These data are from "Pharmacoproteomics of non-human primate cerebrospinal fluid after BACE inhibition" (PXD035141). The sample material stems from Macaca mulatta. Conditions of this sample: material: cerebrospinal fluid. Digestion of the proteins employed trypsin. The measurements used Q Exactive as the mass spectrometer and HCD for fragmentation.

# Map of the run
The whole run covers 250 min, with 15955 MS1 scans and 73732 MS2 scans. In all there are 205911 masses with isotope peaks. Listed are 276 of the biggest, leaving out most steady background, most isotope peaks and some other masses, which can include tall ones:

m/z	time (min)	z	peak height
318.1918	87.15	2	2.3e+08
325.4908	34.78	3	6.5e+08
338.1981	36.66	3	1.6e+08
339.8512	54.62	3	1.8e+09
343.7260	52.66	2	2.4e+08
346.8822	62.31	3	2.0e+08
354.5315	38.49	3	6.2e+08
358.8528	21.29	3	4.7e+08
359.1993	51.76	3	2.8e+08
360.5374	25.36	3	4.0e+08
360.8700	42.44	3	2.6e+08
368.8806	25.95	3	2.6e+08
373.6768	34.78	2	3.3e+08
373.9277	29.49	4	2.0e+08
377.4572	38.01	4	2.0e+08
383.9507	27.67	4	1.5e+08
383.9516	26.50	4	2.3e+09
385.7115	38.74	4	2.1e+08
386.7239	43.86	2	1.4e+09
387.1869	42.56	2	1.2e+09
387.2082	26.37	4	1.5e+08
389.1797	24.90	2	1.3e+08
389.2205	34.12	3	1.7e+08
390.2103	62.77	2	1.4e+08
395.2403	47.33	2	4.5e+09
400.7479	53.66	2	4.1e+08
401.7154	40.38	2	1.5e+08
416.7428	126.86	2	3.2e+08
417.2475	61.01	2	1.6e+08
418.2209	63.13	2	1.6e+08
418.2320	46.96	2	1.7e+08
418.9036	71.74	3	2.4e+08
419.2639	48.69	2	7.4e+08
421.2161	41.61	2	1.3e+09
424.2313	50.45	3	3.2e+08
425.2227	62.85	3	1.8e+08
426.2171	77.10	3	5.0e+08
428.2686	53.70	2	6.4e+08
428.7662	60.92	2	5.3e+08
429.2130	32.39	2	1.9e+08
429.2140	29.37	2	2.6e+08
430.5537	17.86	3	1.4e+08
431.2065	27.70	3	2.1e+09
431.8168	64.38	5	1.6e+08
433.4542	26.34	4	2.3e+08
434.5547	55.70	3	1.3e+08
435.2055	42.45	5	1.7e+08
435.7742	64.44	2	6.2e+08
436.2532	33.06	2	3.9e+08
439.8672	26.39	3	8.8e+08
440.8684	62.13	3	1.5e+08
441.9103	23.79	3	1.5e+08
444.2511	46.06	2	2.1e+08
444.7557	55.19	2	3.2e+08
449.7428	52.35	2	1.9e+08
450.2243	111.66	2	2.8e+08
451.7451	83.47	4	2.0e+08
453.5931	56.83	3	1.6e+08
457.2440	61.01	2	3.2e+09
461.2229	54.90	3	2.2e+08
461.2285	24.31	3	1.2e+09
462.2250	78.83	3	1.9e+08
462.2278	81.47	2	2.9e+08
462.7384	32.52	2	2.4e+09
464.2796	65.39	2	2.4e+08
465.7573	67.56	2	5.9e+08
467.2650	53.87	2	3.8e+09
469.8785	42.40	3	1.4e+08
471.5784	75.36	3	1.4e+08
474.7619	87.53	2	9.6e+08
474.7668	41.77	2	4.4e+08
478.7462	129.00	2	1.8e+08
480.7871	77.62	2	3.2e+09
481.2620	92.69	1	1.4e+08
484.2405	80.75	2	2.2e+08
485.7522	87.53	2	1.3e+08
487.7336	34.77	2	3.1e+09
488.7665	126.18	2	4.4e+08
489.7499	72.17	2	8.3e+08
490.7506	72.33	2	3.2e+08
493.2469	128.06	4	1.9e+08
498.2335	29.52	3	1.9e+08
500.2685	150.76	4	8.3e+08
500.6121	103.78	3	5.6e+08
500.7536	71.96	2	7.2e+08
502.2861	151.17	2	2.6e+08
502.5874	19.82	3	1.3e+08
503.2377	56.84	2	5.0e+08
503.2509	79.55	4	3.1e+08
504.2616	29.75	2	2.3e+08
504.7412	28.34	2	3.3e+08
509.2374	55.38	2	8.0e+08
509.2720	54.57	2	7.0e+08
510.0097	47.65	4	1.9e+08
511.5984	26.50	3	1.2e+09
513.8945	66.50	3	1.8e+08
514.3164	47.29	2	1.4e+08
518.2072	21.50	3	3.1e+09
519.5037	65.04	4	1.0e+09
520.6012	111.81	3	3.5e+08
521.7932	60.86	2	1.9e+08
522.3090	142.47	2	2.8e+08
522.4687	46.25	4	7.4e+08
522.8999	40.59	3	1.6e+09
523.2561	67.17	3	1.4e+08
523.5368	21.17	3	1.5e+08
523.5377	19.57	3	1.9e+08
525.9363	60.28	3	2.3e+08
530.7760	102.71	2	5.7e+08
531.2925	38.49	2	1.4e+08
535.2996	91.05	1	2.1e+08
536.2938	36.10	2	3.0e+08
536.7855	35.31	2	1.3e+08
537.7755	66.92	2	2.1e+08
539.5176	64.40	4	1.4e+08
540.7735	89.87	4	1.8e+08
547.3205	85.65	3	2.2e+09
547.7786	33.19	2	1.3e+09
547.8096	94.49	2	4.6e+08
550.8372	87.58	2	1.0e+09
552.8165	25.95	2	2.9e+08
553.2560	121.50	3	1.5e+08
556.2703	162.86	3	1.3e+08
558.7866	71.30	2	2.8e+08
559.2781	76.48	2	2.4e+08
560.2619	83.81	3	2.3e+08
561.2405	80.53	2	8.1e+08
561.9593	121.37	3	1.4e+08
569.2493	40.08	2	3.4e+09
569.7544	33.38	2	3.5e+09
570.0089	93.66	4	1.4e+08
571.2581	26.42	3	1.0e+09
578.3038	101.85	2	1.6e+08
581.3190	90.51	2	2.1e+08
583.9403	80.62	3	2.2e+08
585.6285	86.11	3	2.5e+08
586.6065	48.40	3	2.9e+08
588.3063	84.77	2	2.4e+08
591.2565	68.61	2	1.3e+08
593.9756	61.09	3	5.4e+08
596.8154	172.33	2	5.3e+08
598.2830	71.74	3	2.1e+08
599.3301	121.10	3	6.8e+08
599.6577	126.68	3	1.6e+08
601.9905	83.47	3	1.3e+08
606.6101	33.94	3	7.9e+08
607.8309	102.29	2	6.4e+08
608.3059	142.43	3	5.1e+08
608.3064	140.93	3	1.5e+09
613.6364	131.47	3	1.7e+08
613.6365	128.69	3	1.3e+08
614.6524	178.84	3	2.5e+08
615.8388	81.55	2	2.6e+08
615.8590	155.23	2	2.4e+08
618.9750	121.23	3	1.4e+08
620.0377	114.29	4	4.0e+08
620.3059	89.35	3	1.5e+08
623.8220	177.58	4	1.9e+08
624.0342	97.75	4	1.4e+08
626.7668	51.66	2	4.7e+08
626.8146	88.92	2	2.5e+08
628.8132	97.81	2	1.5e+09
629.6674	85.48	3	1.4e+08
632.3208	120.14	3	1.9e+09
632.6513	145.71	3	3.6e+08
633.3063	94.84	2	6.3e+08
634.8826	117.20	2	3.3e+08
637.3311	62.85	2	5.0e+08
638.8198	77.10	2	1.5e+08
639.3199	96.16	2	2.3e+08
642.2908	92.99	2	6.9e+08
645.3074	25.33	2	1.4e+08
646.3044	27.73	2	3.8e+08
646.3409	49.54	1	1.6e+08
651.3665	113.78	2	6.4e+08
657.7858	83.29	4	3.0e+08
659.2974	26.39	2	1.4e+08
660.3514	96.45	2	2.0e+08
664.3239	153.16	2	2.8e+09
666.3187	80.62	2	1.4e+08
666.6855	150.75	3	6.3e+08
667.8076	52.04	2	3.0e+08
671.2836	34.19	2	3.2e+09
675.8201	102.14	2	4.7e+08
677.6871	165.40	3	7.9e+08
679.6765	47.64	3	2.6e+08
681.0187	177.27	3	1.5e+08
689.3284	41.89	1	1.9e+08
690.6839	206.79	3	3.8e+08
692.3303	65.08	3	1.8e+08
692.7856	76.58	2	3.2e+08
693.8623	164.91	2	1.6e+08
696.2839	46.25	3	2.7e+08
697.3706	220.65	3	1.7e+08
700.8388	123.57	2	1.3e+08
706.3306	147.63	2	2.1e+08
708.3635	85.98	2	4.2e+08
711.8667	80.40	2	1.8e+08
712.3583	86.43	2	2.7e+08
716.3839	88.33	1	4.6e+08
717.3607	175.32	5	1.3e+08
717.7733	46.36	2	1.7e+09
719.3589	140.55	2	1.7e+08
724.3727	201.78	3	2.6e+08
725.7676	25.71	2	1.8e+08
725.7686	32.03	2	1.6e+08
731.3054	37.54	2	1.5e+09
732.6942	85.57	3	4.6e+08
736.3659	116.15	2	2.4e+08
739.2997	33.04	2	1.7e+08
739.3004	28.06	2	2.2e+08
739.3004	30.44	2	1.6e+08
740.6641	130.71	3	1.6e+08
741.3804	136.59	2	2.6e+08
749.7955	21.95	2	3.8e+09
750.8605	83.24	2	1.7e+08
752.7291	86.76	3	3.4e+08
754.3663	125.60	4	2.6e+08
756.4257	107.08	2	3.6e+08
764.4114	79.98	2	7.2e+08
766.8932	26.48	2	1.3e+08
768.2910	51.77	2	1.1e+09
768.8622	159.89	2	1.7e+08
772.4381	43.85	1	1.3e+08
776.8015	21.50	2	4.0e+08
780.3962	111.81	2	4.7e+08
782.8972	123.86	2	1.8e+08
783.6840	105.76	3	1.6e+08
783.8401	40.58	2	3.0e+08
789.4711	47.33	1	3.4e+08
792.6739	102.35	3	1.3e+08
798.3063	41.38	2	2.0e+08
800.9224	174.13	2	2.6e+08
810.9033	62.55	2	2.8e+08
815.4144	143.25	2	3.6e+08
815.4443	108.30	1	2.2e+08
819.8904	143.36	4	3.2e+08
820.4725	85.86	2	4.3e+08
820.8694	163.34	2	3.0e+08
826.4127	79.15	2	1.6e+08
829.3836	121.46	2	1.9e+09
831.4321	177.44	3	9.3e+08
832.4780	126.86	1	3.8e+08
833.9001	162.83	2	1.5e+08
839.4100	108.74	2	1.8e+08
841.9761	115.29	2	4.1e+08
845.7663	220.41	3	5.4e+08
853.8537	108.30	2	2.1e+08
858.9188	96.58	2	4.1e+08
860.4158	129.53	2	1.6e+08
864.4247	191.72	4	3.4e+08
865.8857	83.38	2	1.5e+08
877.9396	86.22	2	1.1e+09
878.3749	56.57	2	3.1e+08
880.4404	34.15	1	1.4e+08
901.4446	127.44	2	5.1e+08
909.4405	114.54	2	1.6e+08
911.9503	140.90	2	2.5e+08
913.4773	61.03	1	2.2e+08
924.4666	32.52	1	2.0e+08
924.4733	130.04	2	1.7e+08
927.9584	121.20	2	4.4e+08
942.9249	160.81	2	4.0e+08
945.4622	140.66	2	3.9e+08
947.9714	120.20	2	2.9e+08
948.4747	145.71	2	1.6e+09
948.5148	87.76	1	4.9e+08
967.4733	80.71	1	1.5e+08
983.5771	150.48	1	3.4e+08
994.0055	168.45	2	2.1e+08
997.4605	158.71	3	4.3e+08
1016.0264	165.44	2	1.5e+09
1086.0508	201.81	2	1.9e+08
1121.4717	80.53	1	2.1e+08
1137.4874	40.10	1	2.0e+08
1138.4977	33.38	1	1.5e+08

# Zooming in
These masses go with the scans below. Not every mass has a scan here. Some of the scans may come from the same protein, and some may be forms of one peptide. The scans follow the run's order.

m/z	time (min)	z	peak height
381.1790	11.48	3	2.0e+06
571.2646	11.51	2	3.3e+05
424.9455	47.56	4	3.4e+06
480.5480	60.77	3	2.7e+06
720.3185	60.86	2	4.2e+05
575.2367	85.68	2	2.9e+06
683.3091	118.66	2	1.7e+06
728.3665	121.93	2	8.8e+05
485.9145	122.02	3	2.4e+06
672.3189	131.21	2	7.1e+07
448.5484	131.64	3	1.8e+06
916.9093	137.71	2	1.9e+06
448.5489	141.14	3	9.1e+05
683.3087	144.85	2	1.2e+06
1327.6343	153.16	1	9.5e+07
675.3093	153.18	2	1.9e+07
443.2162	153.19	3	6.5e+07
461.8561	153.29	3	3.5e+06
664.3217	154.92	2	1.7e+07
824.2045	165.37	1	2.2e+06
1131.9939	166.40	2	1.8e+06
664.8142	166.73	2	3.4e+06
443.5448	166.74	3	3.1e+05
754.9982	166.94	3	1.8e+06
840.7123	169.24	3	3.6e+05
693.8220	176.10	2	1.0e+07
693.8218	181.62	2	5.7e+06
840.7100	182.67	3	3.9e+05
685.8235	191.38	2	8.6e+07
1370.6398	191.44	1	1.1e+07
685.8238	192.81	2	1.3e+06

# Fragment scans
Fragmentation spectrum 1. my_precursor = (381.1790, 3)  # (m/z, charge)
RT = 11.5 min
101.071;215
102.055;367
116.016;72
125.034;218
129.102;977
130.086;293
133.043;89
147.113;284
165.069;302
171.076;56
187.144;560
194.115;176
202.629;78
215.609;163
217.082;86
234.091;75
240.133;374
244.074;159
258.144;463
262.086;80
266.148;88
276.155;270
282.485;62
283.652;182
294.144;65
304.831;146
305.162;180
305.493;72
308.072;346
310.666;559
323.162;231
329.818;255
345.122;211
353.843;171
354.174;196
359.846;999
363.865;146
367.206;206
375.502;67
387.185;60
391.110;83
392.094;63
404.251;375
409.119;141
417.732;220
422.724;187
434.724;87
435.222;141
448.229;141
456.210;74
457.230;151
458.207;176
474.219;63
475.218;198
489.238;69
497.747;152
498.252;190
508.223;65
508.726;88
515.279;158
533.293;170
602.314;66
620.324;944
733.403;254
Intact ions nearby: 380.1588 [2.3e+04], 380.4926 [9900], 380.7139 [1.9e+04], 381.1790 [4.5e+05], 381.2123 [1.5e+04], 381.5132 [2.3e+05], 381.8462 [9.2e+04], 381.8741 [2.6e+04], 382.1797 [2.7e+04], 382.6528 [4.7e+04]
Likeliest peptide: M(ox)C(cam)TLSEKEK
Confidence in the match: 99%
From: Albumin (ALB, Q28522)
Marked peaks:
147.113 → y1
276.155 → y2
404.251 → y3
202.629 → y3²⁺
533.293 → y4
620.324 → y5
310.666 → y5²⁺
733.403 → y6
367.206 → y6²⁺
417.732 → y7²⁺
497.747 → y8²⁺
308.072 → b2
409.119 → b3
129.102 → y1-H2O
130.086 → y1-NH3
258.144 → y2-H2O
194.115 → y3-NH3²⁺
515.279 → y4-H2O
602.314 → y5-H2O
489.238 → y8-NH3²⁺
244.074 → b2-CH4SO
345.122 → b3-CH4SO
391.110 → b3-H2O
458.207 → b4-CH4SO
359.846 → prec-CH4SO³⁺
375.502 → prec-NH3³⁺
387.185 → internal-EKE
474.219 → internal-SEKE
102.055 → imm E
133.043 → imm C(cam)
498.252 → y8²⁺ iso1

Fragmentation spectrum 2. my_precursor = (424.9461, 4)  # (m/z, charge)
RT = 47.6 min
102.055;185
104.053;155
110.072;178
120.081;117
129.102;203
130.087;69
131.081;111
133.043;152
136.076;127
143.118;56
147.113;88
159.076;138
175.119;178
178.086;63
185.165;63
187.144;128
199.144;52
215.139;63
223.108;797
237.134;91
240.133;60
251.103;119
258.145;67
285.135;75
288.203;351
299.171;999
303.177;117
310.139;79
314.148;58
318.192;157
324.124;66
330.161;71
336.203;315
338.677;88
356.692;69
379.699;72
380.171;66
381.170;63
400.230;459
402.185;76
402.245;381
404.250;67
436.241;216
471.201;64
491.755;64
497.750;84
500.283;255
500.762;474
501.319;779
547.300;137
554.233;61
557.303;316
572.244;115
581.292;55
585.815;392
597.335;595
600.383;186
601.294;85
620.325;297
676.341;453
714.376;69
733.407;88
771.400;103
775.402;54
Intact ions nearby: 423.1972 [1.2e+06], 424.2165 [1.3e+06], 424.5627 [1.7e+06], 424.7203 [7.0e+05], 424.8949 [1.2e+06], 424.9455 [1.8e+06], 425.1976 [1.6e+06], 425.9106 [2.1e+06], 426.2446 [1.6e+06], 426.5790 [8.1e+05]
Compared with scan 1, this peptide measures about 555.24 Da heavier. Shared peaks include scan 1's y1, y3, y5, y6 and y8²⁺.
Likeliest peptide: TFHADMC(cam)TLSEKEK
Confidence in the match: 90%
From: Albumin (ALB, Q28522)
Marked peaks:
147.113 → y1
404.250 → y3
620.325 → y5
733.407 → y6
497.750 → y8²⁺
572.244 → b5
129.102 → y1-H2O
130.087 → y1-NH3
258.145 → y2-H2O
554.233 → b5-H2O
102.055 → imm E
104.053 → imm M
110.072 → imm H
120.081 → imm F
133.043 → imm C(cam)

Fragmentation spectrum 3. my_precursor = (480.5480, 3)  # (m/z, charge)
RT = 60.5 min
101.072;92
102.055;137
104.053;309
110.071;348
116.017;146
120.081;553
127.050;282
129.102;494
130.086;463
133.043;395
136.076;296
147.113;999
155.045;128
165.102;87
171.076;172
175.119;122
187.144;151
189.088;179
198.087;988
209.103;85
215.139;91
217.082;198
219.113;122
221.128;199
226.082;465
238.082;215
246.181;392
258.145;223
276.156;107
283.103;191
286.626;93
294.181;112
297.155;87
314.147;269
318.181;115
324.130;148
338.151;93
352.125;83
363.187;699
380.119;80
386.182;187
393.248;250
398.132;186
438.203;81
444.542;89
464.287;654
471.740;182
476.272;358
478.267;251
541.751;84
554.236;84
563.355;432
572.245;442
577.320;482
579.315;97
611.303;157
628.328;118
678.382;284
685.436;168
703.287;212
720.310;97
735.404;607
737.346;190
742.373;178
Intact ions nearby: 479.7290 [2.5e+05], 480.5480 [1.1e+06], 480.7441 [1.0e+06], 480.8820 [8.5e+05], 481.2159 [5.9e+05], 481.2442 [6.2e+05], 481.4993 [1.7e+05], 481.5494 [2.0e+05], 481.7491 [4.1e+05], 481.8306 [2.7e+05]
Relative to scan 2, this peptide measures about 257.13 Da lighter. Recurring here: that scan's b5 and y1. Shifted by that mass: scan 2's y5 to 363.187 (y3 here), y6 to 476.272 (y4 here).
Likeliest peptide: TFHADMC(cam)TLSEK
Confidence in the match: 99%
From: Albumin (ALB, Q28522)
Marked peaks:
147.113 → y1
276.156 → y2
363.187 → y3
476.272 → y4
577.320 → y5
737.346 → y6
386.182 → b3
572.245 → b5
286.626 → b5²⁺
703.287 → b6
129.102 → y1-H2O
130.086 → y1-NH3
258.145 → y2-H2O
554.236 → b5-H2O
221.128 → a2
324.130 → internal-HAD
102.055 → imm E
104.053 → imm M
110.071 → imm H
120.081 → imm F
133.043 → imm C(cam)

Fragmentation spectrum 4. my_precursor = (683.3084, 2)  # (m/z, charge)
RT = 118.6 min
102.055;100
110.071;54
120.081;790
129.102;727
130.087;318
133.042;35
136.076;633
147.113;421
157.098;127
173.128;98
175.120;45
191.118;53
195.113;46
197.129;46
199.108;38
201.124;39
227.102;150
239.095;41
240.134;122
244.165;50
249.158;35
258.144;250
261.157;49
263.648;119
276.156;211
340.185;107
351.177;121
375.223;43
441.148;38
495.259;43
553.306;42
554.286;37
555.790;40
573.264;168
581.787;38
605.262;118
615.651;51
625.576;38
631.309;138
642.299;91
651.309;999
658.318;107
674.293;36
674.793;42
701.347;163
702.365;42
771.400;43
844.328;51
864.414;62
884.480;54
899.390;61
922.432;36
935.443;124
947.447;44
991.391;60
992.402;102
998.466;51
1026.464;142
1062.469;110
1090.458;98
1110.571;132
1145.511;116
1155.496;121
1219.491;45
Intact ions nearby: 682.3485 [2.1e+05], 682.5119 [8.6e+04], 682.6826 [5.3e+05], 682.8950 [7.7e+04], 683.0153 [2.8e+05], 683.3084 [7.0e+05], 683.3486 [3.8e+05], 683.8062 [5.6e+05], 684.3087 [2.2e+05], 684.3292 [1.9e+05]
Likeliest peptide: GVM(ox)DNFAAFVEK with a sodium ion in place of a proton (+21.982 Da); the site is not settled
Confidence in the match: 90%
From: Albumin (ALB, Q28522)
Marked peaks:
147.113 → y1
276.156 → y2
375.223 → y3
1062.469 → y9
605.262 → y10²⁺
157.098 → b2
441.148 → b4
844.328 → b8
991.391 → b9
1090.458 → b10
1219.491 → b11
130.087 → y1-NH3
258.144 → y2-H2O
573.264 → y10-CH4SO²⁺
240.134 → b3-CH4SO
1026.464 → b10-CH4SO
129.102 → a2
651.309 → prec-CH4SO²⁺
674.293 → prec-H2O²⁺
674.793 → prec-NH3²⁺
102.055 → imm E
120.081 → imm F

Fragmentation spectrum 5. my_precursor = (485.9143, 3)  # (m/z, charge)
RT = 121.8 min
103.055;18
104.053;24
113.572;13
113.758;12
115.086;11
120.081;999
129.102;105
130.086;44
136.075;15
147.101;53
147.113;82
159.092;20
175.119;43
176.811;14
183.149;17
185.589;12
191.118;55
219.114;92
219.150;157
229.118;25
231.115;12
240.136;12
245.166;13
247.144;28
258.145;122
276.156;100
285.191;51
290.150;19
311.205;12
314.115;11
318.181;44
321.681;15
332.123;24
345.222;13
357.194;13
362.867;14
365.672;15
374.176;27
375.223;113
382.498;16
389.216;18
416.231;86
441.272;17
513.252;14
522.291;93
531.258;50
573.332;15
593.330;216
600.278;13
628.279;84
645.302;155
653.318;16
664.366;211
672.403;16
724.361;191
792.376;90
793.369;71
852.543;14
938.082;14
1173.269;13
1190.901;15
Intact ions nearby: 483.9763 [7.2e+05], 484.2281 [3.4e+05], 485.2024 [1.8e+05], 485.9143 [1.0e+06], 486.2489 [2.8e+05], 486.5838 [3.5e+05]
Relative to scan 4, the neutral mass is about 90.12 Da heavier. The peaks in common include that scan's y1, y2 and y3. Moved by the same mass: that scan's b4 to 531.258 (b5 here).
Likeliest peptide: KGVMDNFAAFVEK
Confidence in the match: 99%
From: Albumin (ALB, Q28522)
Marked peaks:
147.113 → y1
276.156 → y2
375.223 → y3
522.291 → y4
593.330 → y5
664.366 → y6
285.191 → b3
416.231 → b4
531.258 → b5
645.302 → b6
792.376 → b7
129.102 → y1-H2O
130.086 → y1-NH3
258.145 → y2-H2O
513.252 → b5-H2O
628.279 → b6-NH3
191.118 → internal-FA-CO
219.114 → internal-FA
219.150 → internal-FV-CO
229.118 → internal-VE
231.115 → internal-VM
247.144 → internal-FV
290.150 → internal-FAA
318.181 → internal-AFV
389.216 → internal-AAFV
104.053 → imm M
120.081 → imm F

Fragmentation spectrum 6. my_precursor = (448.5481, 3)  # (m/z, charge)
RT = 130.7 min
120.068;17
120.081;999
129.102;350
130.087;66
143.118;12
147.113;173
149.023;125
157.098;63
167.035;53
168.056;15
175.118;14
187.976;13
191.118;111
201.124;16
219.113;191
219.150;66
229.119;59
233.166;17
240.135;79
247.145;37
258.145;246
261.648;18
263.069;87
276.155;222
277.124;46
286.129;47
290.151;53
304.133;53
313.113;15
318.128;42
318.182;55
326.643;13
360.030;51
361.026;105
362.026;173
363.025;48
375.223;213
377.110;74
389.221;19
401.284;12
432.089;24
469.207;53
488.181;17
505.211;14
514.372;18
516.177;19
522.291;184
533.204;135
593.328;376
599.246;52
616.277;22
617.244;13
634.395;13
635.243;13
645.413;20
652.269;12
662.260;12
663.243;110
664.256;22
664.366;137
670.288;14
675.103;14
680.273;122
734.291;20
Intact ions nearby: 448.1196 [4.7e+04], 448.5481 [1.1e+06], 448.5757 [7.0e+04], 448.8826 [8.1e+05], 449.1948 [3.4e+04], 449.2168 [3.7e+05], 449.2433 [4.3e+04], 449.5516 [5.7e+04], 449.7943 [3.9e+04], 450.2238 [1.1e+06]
Compared with scan 4, this peptide measures about 21.98 Da lighter. The peaks in common include that scan's b2, y1, y2 and y3.
Likeliest peptide: GVM(ox)DNFAAFVEK
Confidence in the match: 99%
From: Albumin (ALB, Q28522)
Marked peaks:
147.113 → y1
276.155 → y2
375.223 → y3
522.291 → y4
261.648 → y4²⁺
593.328 → y5
664.366 → y6
157.098 → b2
304.133 → b3
533.204 → b5
680.273 → b6
130.087 → y1-NH3
258.145 → y2-H2O
240.135 → b3-CH4SO
469.207 → b5-CH4SO
516.177 → b5-NH3
616.277 → b6-CH4SO
662.260 → b6-H2O
663.243 → b6-NH3
734.291 → b7-NH3
129.102 → a2
505.211 → a5
191.118 → internal-FA-CO
201.124 → internal-VE-CO
219.113 → internal-FA
219.150 → internal-FV-CO
229.119 → internal-VE
247.145 → internal-FV
263.069 → internal-M(ox)D
290.151 → internal-FAA
318.182 → internal-AFV
377.110 → internal-M(ox)DN
389.221 → internal-AAFV
120.081 → imm F

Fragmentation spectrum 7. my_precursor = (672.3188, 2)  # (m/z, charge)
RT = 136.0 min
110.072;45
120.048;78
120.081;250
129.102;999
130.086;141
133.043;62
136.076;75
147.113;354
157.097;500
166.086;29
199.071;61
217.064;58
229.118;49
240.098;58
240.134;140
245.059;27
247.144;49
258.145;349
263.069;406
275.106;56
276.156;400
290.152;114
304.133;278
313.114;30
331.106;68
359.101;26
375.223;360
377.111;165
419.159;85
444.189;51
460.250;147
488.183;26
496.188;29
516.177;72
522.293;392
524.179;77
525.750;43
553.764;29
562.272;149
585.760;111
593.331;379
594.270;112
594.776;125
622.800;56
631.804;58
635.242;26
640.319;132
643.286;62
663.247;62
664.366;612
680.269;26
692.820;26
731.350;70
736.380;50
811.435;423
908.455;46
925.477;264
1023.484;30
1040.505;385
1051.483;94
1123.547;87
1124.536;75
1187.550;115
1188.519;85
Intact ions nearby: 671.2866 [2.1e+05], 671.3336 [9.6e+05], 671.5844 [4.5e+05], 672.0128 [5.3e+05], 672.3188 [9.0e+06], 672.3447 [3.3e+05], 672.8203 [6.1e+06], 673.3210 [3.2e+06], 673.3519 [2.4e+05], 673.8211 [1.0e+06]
Same neutral mass as scan 6, at another charge, but 5 min later. Shared peaks include scan 6's b3, b6, y1, y2, y3, y4, y5 and y6.
Likeliest peptide: GVM(ox)DNFAAFVEK
Confidence in the match: 99%
From: Albumin (ALB, Q28522)
Marked peaks:
147.113 → y1
276.156 → y2
375.223 → y3
522.293 → y4
593.331 → y5
664.366 → y6
811.435 → y7
925.477 → y8
1040.505 → y9
1187.550 → y10
594.270 → y10²⁺
157.097 → b2
304.133 → b3
419.159 → b4
680.269 → b6
130.086 → y1-NH3
258.145 → y2-H2O
908.455 → y8-NH3
1023.484 → y9-NH3
1123.547 → y10-CH4SO
562.272 → y10-CH4SO²⁺
585.760 → y10-NH3²⁺
240.134 → b3-CH4SO
516.177 → b5-NH3
663.247 → b6-NH3
129.102 → a2
640.319 → prec-CH4SO²⁺
229.118 → internal-VE
247.144 → internal-FV
263.069 → internal-M(ox)D
290.152 → internal-FAA
377.111 → internal-M(ox)DN
524.179 → internal-M(ox)DNF
120.081 → imm F
594.776 → y10²⁺ iso1

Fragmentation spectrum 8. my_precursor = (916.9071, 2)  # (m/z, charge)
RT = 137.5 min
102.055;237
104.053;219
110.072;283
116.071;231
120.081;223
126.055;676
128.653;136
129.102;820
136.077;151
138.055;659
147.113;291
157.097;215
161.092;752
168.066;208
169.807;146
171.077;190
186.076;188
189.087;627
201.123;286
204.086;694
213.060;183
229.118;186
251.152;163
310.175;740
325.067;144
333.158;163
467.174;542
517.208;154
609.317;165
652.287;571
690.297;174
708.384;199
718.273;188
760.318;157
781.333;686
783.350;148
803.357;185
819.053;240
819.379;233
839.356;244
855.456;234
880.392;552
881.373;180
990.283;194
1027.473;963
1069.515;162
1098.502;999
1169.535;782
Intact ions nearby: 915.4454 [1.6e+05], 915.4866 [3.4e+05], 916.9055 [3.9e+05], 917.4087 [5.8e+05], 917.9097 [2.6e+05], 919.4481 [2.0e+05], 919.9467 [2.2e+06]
Likeliest peptide: GVMDNFAAFVEK(cam)C(cam)C(cam)K
Confidence in the match: 75%
From: Albumin (ALB, Q28522), if the peptide is right
Marked peaks:
147.113 → y1
467.174 → y3
652.287 → y4
781.333 → y5
880.392 → y6
1027.473 → y7
1098.502 → y8
1169.535 → y9
157.097 → b2
517.208 → b5
718.273 → b7-NH3
129.102 → a2
201.123 → internal-VE-CO
229.118 → internal-VE
333.158 → internal-NFA
102.055 → imm E
104.053 → imm M
120.081 → imm F

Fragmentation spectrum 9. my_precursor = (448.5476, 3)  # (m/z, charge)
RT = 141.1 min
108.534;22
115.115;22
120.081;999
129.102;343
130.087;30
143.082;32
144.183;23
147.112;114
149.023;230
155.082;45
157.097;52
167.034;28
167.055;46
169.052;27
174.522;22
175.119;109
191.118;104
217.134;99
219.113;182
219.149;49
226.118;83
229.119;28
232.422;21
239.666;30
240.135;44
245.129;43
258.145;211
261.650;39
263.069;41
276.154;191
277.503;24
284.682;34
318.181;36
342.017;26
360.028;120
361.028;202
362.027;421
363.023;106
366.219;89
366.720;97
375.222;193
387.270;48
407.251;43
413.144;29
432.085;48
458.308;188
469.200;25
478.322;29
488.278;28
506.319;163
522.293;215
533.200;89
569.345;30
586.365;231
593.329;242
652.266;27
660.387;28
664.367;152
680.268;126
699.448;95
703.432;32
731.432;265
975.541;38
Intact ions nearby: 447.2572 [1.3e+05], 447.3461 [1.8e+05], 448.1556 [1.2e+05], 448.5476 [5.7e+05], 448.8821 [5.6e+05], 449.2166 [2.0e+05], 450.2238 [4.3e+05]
The same precursor as scan 6, but 10 min later. The peaks in common include scan 6's b6, y1, y2, y3, y4, y4²⁺, y5 and y6.
Likeliest peptide: GVM(ox)DNFAAFVEK
Confidence in the match: 99%
From: Albumin (ALB, Q28522)
Marked peaks:
147.112 → y1
276.154 → y2
375.222 → y3
522.293 → y4
261.650 → y4²⁺
593.329 → y5
664.367 → y6
157.097 → b2
533.200 → b5
680.268 → b6
130.087 → y1-NH3
258.145 → y2-H2O
240.135 → b3-CH4SO
469.200 → b5-CH4SO
129.102 → a2
143.082 → internal-AA
191.118 → internal-FA-CO
219.113 → internal-FA
229.119 → internal-VE
263.069 → internal-M(ox)D
318.181 → internal-AFV
120.081 → imm F

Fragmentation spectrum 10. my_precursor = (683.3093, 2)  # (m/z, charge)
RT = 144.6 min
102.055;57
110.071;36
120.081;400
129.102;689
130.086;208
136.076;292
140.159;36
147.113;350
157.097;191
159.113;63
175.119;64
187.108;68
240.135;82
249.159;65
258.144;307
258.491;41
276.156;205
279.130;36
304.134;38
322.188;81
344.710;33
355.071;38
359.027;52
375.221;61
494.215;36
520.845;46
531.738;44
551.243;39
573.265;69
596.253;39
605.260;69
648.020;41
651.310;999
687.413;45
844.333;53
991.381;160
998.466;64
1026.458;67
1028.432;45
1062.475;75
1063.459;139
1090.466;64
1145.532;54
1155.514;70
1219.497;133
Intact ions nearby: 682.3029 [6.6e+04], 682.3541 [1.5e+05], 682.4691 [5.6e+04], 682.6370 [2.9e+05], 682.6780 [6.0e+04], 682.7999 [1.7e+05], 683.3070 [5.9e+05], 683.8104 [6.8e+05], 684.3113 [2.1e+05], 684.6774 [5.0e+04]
The same precursor as scan 4, but 26 min later. Shared peaks include that scan's b9, b10, b11, y1, y2, y3, y9 and y10²⁺.
Likeliest peptide: GVM(ox)DNFAAFVEK, carrying a sodium ion in place of a proton (+21.982 Da) at an undetermined site
Confidence in the match: 90%
From: Albumin (ALB, Q28522)
Marked peaks:
147.113 → y1
276.156 → y2
375.221 → y3
1062.475 → y9
531.738 → y9²⁺
605.260 → y10²⁺
157.097 → b2
304.134 → b3
844.333 → b8
991.381 → b9
1090.466 → b10
1219.497 → b11
130.086 → y1-NH3
258.144 → y2-H2O
573.265 → y10-CH4SO²⁺
596.253 → y10-H2O²⁺
240.135 → b3-CH4SO
1026.458 → b10-CH4SO
129.102 → a2
651.310 → prec-CH4SO²⁺
102.055 → imm E
120.081 → imm F

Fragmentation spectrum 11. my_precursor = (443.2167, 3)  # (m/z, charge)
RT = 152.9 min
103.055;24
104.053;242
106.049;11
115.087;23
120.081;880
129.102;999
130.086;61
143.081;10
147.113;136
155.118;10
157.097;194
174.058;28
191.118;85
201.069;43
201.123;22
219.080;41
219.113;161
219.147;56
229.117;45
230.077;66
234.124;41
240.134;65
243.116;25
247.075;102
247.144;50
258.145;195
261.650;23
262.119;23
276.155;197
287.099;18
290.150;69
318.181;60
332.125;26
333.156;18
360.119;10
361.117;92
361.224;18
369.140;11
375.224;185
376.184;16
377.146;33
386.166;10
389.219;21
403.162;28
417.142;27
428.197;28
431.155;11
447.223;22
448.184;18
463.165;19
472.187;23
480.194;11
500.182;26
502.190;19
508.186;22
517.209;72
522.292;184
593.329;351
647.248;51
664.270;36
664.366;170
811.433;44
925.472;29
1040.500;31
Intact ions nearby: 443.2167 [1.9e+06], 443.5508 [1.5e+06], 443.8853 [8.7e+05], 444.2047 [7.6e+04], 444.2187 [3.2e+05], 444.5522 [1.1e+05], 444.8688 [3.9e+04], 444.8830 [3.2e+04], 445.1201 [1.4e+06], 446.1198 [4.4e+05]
Against scan 9, the neutral mass is about 15.99 Da lighter. Shared peaks include that scan's b2, y1, y2, y3, y4, y4²⁺, y5 and y6. Shifted by that mass: that scan's b5 to 517.209, b6 to 664.270.
Likeliest peptide: GVMDNFAAFVEK
Confidence in the match: 99%
From: Albumin (ALB, Q28522)
Marked peaks:
147.113 → y1
276.155 → y2
375.224 → y3
522.292 → y4
261.650 → y4²⁺
593.329 → y5
664.366 → y6
811.433 → y7
925.472 → y8
1040.500 → y9
157.097 → b2
403.162 → b4
517.209 → b5
664.270 → b6
130.086 → y1-NH3
258.145 → y2-H2O
500.182 → b5-NH3
647.248 → b6-NH3
129.102 → a2
115.087 → internal-AA-CO
143.081 → internal-AA
191.118 → internal-FA-CO
201.123 → internal-VE-CO
219.080 → internal-MD-CO
219.113 → internal-FA
219.147 → internal-FV-CO
229.117 → internal-VE
230.077 → internal-DN
234.124 → internal-NF-CO
247.075 → internal-MD
247.144 → internal-FV
262.119 → internal-NF
290.150 → internal-FAA
318.181 → internal-AFV
333.156 → internal-NFA
361.117 → internal-MDN
376.184 → internal-FVE
377.146 → internal-DNF
389.219 → internal-AAFV
447.223 → internal-AFVE
448.184 → internal-DNFA
508.186 → internal-MDNF
104.053 → imm M
120.081 → imm F

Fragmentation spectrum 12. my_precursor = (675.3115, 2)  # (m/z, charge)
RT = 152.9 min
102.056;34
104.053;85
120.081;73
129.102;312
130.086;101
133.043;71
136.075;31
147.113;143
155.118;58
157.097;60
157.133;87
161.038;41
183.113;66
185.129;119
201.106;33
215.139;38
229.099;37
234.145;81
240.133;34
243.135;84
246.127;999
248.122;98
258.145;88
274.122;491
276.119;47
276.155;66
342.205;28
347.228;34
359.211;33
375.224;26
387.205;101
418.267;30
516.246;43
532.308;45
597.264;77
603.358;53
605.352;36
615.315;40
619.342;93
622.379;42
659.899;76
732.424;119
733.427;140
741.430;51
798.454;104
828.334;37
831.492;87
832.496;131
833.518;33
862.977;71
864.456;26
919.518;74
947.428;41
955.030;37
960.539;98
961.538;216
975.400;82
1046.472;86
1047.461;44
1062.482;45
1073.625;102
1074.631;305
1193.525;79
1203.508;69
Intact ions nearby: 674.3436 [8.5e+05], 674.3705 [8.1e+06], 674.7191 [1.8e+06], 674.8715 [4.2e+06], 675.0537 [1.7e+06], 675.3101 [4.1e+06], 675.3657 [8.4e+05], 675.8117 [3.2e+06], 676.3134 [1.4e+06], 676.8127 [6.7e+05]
Relative to scan 4, this peptide measures about 15.99 Da lighter. Recurring here: scan 4's b2, y1, y2, y3 and y9. Shifted by that mass, divided by the ion's charge: that scan's b8 to 828.334, b9 to 975.400, b11 to 1203.508, y10²⁺ to 597.264.
Likeliest peptide: GVMDNFAAFVEK with a sodium ion in place of a proton (+21.982 Da); the site is not settled
Confidence in the match: 90%
From: Albumin (ALB, Q28522)
Marked peaks:
147.113 → y1
276.155 → y2
375.224 → y3
1062.482 → y9
1193.525 → y10
597.264 → y10²⁺
157.097 → b2
828.334 → b8
975.400 → b9
1203.508 → b11
130.086 → y1-NH3
258.145 → y2-H2O
129.102 → a2
102.056 → imm E
104.053 → imm M
120.081 → imm F

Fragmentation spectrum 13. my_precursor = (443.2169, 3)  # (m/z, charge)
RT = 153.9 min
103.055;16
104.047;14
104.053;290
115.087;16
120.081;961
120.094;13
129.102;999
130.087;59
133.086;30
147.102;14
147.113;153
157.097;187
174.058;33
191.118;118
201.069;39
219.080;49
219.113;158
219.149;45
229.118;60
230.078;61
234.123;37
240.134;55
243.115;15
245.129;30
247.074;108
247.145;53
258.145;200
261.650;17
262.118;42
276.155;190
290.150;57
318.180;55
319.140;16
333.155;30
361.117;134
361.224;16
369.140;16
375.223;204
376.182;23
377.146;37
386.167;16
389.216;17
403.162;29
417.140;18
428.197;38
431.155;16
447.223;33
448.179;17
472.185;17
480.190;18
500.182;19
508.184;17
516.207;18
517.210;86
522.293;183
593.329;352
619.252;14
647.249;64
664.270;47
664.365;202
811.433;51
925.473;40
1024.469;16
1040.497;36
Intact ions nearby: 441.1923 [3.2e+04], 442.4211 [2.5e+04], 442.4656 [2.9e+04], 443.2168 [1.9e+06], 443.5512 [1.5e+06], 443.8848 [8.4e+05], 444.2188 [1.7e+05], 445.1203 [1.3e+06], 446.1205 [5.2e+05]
Same precursor as scan 11. Recurring here: scan 11's y3, y4, y4²⁺, y5, y6, y7, y8 and y9.
Likeliest peptide: GVMDNFAAFVEK
Confidence in the match: 99%
From: Albumin (ALB, Q28522)
Marked peaks:
147.113 → y1
276.155 → y2
375.223 → y3
522.293 → y4
261.650 → y4²⁺
593.329 → y5
664.365 → y6
811.433 → y7
925.473 → y8
1040.497 → y9
157.097 → b2
403.162 → b4
517.210 → b5
664.270 → b6
130.087 → y1-NH3
258.145 → y2-H2O
500.182 → b5-NH3
647.249 → b6-NH3
129.102 → a2
191.118 → internal-FA-CO
219.080 → internal-MD-CO
219.113 → internal-FA
219.149 → internal-FV-CO
229.118 → internal-VE
230.078 → internal-DN
234.123 → internal-NF-CO
247.074 → internal-MD
247.145 → internal-FV
262.118 → internal-NF
290.150 → internal-FAA
318.180 → internal-AFV
333.155 → internal-NFA
361.117 → internal-MDN
377.146 → internal-DNF
389.216 → internal-AAFV
447.223 → internal-AFVE
448.179 → internal-DNFA
508.184 → internal-MDNF
104.053 → imm M
120.081 → imm F

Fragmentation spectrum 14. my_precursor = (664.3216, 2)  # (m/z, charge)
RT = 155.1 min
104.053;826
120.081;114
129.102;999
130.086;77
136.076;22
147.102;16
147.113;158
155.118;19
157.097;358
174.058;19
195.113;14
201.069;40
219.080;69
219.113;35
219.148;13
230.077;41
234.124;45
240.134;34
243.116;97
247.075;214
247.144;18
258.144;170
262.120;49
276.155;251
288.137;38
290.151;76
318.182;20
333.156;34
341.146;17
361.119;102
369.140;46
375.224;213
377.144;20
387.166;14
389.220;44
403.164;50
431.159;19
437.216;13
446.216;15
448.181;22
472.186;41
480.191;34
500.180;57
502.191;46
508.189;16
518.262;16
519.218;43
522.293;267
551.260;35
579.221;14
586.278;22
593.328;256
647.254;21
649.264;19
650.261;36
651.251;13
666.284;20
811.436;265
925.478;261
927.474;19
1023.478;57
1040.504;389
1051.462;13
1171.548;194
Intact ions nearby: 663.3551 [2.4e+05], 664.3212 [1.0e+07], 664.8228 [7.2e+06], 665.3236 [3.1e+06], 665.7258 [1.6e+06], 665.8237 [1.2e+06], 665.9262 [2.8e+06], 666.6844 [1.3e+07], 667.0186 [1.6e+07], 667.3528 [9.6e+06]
Same neutral mass as scan 13, at another charge. The peaks in common include scan 13's y1, y2, y3, y4, y5, y7, y8 and y9.
Likeliest peptide: GVMDNFAAFVEK
Confidence in the match: 99%
From: Albumin (ALB, Q28522)
Marked peaks:
147.113 → y1
276.155 → y2
375.224 → y3
522.293 → y4
593.328 → y5
811.436 → y7
925.478 → y8
1040.504 → y9
1171.548 → y10
586.278 → y10²⁺
157.097 → b2
288.137 → b3
403.164 → b4
130.086 → y1-NH3
258.144 → y2-H2O
1023.478 → y9-NH3
500.180 → b5-NH3
647.254 → b6-NH3
129.102 → a2
219.080 → internal-MD-CO
219.113 → internal-FA
219.148 → internal-FV-CO
230.077 → internal-DN
234.124 → internal-NF-CO
247.075 → internal-MD
247.144 → internal-FV
262.120 → internal-NF
290.151 → internal-FAA
318.182 → internal-AFV
333.156 → internal-NFA
361.119 → internal-MDN
377.144 → internal-DNF
389.220 → internal-AAFV
437.216 → internal-FAAF
448.181 → internal-DNFA
508.189 → internal-MDNF
104.053 → imm M
120.081 → imm F

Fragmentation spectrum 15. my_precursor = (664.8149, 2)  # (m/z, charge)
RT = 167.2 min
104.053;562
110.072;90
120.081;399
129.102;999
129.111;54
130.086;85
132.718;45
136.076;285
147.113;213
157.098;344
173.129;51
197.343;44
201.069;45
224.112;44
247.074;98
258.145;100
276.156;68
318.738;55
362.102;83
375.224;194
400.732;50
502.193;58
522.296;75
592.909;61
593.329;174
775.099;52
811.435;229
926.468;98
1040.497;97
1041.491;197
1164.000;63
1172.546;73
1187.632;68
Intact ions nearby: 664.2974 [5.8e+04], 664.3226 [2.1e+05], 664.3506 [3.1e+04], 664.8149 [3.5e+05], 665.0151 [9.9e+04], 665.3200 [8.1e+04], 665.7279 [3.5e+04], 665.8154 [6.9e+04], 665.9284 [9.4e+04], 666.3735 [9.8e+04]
Relative to scan 13, the neutral mass is about 0.99 Da heavier. Recurring here: scan 13's b2, y1, y2, y3, y4, y5 and y7. Moved by the same mass: scan 13's y8 to 926.468, y9 to 1041.491.
Likeliest peptide: GVMDN(deam)FAAFVEK
Confidence in the match: 99%
From: Albumin (ALB, Q28522)
Marked peaks:
147.113 → y1
276.156 → y2
375.224 → y3
522.296 → y4
593.329 → y5
811.435 → y7
926.468 → y8
1041.491 → y9
1172.546 → y10
157.098 → b2
130.086 → y1-NH3
258.145 → y2-H2O
129.102 → a2
247.074 → internal-MD
362.102 → internal-MDN(deam)
104.053 → imm M
120.081 → imm F

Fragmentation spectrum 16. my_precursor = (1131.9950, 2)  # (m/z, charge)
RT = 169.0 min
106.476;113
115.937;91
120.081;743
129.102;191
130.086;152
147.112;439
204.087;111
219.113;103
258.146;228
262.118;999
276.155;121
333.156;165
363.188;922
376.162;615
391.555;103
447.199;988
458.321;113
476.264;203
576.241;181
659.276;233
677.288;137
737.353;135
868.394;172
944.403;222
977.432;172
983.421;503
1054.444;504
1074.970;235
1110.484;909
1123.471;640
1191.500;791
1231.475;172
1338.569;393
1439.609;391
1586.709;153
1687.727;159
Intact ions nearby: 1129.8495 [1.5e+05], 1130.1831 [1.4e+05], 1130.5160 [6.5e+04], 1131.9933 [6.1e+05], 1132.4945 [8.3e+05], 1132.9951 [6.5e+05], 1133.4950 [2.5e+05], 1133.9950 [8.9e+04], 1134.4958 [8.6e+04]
Relative to scan 3, this peptide measures about 823.35 Da heavier. Recurring here: that scan's y1, y2, y3, y4 and y6.
Likeliest peptide: (carb)-AFNAETFTFHADMC(cam)TLSEK
Confidence in the match: 90%
From: Albumin (ALB, Q28522)
Marked peaks:
147.112 → y1
276.155 → y2
363.188 → y3
476.264 → y4
737.353 → y6
868.394 → y7
983.421 → y8
1054.444 → y9
1191.500 → y10
1338.569 → y11
1439.609 → y12
1586.709 → y13
1687.727 → y14
944.403 → y16²⁺
1074.970 → y18²⁺
262.118 → b2
376.162 → b3
447.199 → b4
576.241 → b5
677.288 → b6
129.102 → y1-H2O
130.086 → y1-NH3
258.146 → y2-H2O
659.276 → b6-H2O
1123.471 → prec-NH3²⁺
333.156 → internal-FNA
120.081 → imm F

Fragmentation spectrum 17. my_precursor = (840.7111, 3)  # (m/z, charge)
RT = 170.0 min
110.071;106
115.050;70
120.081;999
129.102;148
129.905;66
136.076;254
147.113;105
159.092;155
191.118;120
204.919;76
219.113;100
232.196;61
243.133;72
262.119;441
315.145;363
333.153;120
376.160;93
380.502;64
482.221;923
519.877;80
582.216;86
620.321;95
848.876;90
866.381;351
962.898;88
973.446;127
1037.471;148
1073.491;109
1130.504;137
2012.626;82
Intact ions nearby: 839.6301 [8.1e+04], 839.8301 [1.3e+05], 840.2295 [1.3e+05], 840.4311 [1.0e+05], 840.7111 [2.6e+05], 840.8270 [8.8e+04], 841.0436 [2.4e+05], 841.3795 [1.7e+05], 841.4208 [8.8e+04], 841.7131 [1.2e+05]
Likeliest peptide: (carb)-AFNAETFTFHADMC(cam)TLSEKEK
Confidence in the match: 30%
From: Albumin (ALB, Q28522), if the peptide is right
Marked peaks:
147.113 → y1
620.321 → y5
848.876 → y14²⁺
1037.471 → y17²⁺
115.050 → b1
262.119 → b2
376.160 → b3
129.102 → y1-H2O
333.153 → internal-FNA
110.071 → imm H
120.081 → imm F

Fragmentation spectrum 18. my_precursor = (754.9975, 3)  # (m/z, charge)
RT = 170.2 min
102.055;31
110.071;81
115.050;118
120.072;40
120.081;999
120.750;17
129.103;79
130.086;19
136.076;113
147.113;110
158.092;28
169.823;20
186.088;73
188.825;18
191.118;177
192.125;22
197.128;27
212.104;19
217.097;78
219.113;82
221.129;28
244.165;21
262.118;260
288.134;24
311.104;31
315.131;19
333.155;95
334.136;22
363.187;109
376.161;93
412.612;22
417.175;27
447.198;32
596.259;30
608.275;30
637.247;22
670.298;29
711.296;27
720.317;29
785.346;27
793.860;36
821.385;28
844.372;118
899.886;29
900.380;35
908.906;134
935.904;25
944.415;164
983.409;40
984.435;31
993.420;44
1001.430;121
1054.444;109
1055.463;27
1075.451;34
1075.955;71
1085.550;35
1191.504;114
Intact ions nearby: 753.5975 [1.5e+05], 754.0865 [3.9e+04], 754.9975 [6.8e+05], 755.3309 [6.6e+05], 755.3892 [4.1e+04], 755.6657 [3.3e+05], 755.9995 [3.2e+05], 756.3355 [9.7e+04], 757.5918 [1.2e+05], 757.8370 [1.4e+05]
The same neutral mass as scan 16, at another charge. The peaks in common include that scan's b3, b4, y1, y3, y8, y9, y10 and y16²⁺.
Likeliest peptide: (carb)-AFNAETFTFHADMC(cam)TLSEK
Confidence in the match: 75%
From: Albumin (ALB, Q28522), if the peptide is right
Marked peaks:
147.113 → y1
363.187 → y3
983.409 → y8
1054.444 → y9
1191.504 → y10
596.259 → y10²⁺
720.317 → y12²⁺
793.860 → y13²⁺
844.372 → y14²⁺
908.906 → y15²⁺
944.415 → y16²⁺
1001.430 → y17²⁺
115.050 → b1
262.118 → b2
376.161 → b3
447.198 → b4
129.103 → y1-H2O
130.086 → y1-NH3
785.346 → y13-NH3²⁺
899.886 → y15-H2O²⁺
900.380 → y15-NH3²⁺
935.904 → y16-NH3²⁺
158.092 → internal-NA-CO
186.088 → internal-NA
315.131 → internal-NAE
333.155 → internal-FNA
102.055 → imm E
110.071 → imm H
120.081 → imm F

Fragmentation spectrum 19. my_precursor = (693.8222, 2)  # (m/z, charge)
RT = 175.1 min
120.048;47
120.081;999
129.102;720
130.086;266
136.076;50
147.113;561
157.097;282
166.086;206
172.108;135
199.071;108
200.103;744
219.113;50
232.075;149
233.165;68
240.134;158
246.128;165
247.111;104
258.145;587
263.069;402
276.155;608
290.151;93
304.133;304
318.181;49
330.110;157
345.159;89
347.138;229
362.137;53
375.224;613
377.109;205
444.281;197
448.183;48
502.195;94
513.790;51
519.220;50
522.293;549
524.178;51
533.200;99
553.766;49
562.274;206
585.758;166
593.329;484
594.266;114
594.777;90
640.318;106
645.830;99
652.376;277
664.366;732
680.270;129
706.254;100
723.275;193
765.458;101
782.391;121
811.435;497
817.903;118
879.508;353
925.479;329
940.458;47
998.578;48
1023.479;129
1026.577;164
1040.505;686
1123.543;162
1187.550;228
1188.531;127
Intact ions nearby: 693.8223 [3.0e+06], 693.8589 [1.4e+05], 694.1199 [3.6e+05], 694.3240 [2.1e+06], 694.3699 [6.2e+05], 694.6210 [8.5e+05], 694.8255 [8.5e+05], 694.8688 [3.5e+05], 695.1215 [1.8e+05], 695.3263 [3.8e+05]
Compared with scan 7, the neutral mass is about 43.01 Da heavier. Recurring here: scan 7's y3, y4, y5, y6, y7, y8, y9 and y10. Moved by the same mass: that scan's b2 to 200.103, b3 to 347.138, b6 to 723.275.
Likeliest peptide: (carb)-GVM(ox)DNFAAFVEK
Confidence in the match: 80%
From: Albumin (ALB, Q28522), if the peptide is right
Marked peaks:
147.113 → y1
276.155 → y2
375.224 → y3
522.293 → y4
593.329 → y5
664.366 → y6
811.435 → y7
925.479 → y8
1040.505 → y9
1187.550 → y10
200.103 → b2
347.138 → b3
723.275 → b6
129.102 → y1-H2O
130.086 → y1-NH3
258.145 → y2-H2O
1023.479 → y9-NH3
1123.543 → y10-CH4SO
585.758 → y10-NH3²⁺
706.254 → b6-NH3
172.108 → a2
219.113 → internal-FA
247.111 → internal-VM(ox)
263.069 → internal-M(ox)D
290.151 → internal-FAA
318.181 → internal-AFV
362.137 → internal-VM(ox)D
377.109 → internal-M(ox)DN
448.183 → internal-DNFA
524.178 → internal-M(ox)DNF
120.081 → imm F

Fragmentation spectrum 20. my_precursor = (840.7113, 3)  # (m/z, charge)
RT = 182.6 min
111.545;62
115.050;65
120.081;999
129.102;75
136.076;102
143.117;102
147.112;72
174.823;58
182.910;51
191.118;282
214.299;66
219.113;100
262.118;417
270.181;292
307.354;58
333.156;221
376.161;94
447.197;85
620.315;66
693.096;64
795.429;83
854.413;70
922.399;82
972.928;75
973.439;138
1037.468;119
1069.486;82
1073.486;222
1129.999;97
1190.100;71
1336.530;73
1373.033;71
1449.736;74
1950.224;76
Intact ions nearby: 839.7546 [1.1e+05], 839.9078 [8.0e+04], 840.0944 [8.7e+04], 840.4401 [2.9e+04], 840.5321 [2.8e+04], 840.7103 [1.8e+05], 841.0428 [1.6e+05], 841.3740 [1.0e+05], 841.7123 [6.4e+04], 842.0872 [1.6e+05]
Likeliest peptide: (carb)-AFNAETFTFHADMC(cam)TLSEKEK
Confidence in the match: 35%
From: Albumin (ALB, Q28522), if the peptide is right
Marked peaks:
147.112 → y1
620.315 → y5
972.928 → y16²⁺
1037.468 → y17²⁺
1129.999 → y19²⁺
115.050 → b1
262.118 → b2
376.161 → b3
447.197 → b4
129.102 → y1-H2O
333.156 → internal-FNA
120.081 → imm F

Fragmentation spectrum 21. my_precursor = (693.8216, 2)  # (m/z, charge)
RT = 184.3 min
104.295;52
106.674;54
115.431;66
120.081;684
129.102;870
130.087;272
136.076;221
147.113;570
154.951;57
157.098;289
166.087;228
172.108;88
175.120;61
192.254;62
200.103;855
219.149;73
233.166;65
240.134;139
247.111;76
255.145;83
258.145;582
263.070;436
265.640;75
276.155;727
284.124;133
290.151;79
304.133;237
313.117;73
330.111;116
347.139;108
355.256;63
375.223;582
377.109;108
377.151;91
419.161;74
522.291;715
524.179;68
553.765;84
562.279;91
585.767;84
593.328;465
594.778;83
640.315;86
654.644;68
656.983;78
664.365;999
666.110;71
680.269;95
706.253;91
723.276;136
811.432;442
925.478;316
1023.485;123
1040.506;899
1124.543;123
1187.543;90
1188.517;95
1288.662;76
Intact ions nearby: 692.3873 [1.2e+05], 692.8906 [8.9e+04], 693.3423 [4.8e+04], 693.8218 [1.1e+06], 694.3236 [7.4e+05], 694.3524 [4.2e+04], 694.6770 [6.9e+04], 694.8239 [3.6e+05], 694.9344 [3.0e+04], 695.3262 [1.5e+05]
Relative to scan 7, this peptide measures about 43.01 Da heavier. The peaks in common include that scan's y3, y4, y5, y6, y7, y8, y9 and y10. Shifted by that mass: that scan's b2 to 200.103, b3 to 347.139, b6 to 723.276.
Likeliest peptide: (carb)-GVM(ox)DNFAAFVEK
Confidence in the match: 80%
From: Albumin (ALB, Q28522), if the peptide is right
Marked peaks:
147.113 → y1
276.155 → y2
375.223 → y3
522.291 → y4
593.328 → y5
664.365 → y6
811.432 → y7
925.478 → y8
1040.506 → y9
1187.543 → y10
200.103 → b2
347.139 → b3
723.276 → b6
129.102 → y1-H2O
130.087 → y1-NH3
258.145 → y2-H2O
1023.485 → y9-NH3
706.253 → b6-NH3
172.108 → a2
247.111 → internal-VM(ox)
263.070 → internal-M(ox)D
290.151 → internal-FAA
524.179 → internal-M(ox)DNF
120.081 → imm F

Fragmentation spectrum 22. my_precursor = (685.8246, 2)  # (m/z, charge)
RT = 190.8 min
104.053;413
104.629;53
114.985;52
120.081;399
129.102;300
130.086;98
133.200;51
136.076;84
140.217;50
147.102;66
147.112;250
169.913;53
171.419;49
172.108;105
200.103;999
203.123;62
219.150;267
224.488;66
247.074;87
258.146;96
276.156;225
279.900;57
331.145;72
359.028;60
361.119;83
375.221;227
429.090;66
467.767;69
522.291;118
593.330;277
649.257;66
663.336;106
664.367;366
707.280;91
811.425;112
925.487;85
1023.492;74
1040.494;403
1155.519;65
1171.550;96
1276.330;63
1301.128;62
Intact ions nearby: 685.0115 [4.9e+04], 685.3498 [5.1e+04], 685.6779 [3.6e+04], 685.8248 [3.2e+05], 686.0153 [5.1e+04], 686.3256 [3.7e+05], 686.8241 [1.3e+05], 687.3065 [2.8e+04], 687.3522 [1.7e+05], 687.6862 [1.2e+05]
Relative to scan 13, this peptide measures about 43.01 Da heavier. Recurring here: that scan's y2, y3, y4, y5, y6, y7, y8 and y9. Shifted by that mass: scan 13's b2 to 200.103, b6 to 707.280.
Likeliest peptide: (carb)-GVMDNFAAFVEK
Confidence in the match: 85%
From: Albumin (ALB, Q28522)
Marked peaks:
147.112 → y1
276.156 → y2
375.221 → y3
522.291 → y4
593.330 → y5
664.367 → y6
811.425 → y7
925.487 → y8
1040.494 → y9
1171.550 → y10
200.103 → b2
331.145 → b3
707.280 → b6
129.102 → y1-H2O
130.086 → y1-NH3
258.146 → y2-H2O
1023.492 → y9-NH3
172.108 → a2
247.074 → internal-MD
361.119 → internal-MDN
104.053 → imm M
120.081 → imm F

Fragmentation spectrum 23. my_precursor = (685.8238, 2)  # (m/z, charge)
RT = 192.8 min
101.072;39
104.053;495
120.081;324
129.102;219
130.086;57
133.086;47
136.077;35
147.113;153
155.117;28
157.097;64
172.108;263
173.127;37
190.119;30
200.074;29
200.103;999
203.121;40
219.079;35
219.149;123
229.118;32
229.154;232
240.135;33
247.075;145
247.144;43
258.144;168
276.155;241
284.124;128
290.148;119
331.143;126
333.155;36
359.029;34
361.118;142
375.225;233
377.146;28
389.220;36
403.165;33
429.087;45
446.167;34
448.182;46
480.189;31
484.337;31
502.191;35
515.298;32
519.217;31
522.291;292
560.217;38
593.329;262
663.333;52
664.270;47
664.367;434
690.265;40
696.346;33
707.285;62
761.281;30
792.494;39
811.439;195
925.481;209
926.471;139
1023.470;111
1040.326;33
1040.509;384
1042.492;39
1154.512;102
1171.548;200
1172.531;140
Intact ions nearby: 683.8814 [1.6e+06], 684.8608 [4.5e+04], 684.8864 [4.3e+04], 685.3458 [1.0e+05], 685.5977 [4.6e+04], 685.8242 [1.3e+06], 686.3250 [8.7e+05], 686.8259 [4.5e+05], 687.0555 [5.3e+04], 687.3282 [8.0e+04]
The same precursor as scan 22, but 2 min later. The peaks in common include that scan's y3, y4, y5, y6, y7, y8, y9 and y10.
Likeliest peptide: (carb)-GVMDNFAAFVEK
Confidence in the match: 85%
From: Albumin (ALB, Q28522)
Marked peaks:
147.113 → y1
276.155 → y2
375.225 → y3
522.291 → y4
593.329 → y5
664.367 → y6
811.439 → y7
925.481 → y8
1040.509 → y9
1171.548 → y10
200.103 → b2
331.143 → b3
446.167 → b4
560.217 → b5
707.285 → b6
129.102 → y1-H2O
130.086 → y1-NH3
258.144 → y2-H2O
1023.470 → y9-NH3
1154.512 → y10-NH3
690.265 → b6-NH3
172.108 → a2
219.079 → internal-MD-CO
219.149 → internal-FV-CO
229.118 → internal-VE
247.075 → internal-MD
247.144 → internal-FV
290.148 → internal-FAA
333.155 → internal-NFA
361.118 → internal-MDN
377.146 → internal-DNF
389.220 → internal-AAFV
448.182 → internal-DNFA
104.053 → imm M
120.081 → imm F

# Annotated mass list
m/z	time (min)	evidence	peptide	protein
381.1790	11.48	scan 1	M(ox)C(cam)TLSEKEK	ALB
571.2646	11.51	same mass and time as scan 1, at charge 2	M(ox)C(cam)TLSEKEK	ALB
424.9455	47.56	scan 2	TFHADMC(cam)TLSEKEK	ALB
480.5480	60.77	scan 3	TFHADMC(cam)TLSEK	ALB
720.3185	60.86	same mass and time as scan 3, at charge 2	TFHADMC(cam)TLSEK	ALB
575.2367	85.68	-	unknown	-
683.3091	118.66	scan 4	GVM(ox)DNFAAFVEK plus a sodium ion in place of a proton (+21.982 Da), site not determined	ALB
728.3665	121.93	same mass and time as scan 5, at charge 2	KGVMDNFAAFVEK	ALB
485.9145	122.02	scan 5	KGVMDNFAAFVEK	ALB
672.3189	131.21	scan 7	GVM(ox)DNFAAFVEK	ALB
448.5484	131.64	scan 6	GVM(ox)DNFAAFVEK	ALB
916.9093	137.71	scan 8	GVMDNFAAFVEK(cam)C(cam)C(cam)K (uncertain)	ALB, if the peptide is right
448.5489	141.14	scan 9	GVM(ox)DNFAAFVEK	ALB
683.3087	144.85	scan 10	GVM(ox)DNFAAFVEK with a sodium ion in place of a proton (+21.982 Da); the site is not settled	ALB
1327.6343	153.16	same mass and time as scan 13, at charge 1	GVMDNFAAFVEK	ALB
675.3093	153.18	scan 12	GVMDNFAAFVEK + a sodium ion in place of a proton (+21.982 Da) (site open)	ALB
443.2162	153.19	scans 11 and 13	GVMDNFAAFVEK	ALB
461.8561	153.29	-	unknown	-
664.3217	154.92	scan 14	GVMDNFAAFVEK	ALB
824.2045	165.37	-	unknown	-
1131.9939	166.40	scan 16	(carb)-AFNAETFTFHADMC(cam)TLSEK	ALB
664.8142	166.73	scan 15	GVMDN(deam)FAAFVEK	ALB
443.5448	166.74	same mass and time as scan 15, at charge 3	GVMDN(deam)FAAFVEK	ALB
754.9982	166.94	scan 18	(carb)-AFNAETFTFHADMC(cam)TLSEK (uncertain)	ALB, if the peptide is right
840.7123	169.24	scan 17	(carb)-AFNAETFTFHADMC(cam)TLSEKEK (only a guess)	ALB, if the peptide is right
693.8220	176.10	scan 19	(carb)-GVM(ox)DNFAAFVEK (uncertain)	ALB, if the peptide is right
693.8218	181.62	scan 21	(carb)-GVM(ox)DNFAAFVEK (uncertain)	ALB, if the peptide is right
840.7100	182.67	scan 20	(carb)-AFNAETFTFHADMC(cam)TLSEKEK (only a guess)	ALB, if the peptide is right
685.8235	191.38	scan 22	(carb)-GVMDNFAAFVEK	ALB
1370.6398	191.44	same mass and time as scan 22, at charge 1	(carb)-GVMDNFAAFVEK	ALB
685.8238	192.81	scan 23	(carb)-GVMDNFAAFVEK	ALB

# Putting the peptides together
- Scans 1, 2, 3, 4, 5, 6, 7, 9, 10, 11, 12, 13, 14, 15, 16, 22 and 23: 6 peptides of Albumin (ALB, Q28522). These scans cover residues 517-537 and 561-573 of its 600 residues. Scans 8, 17, 18, 19, 20 and 21 may belong here too.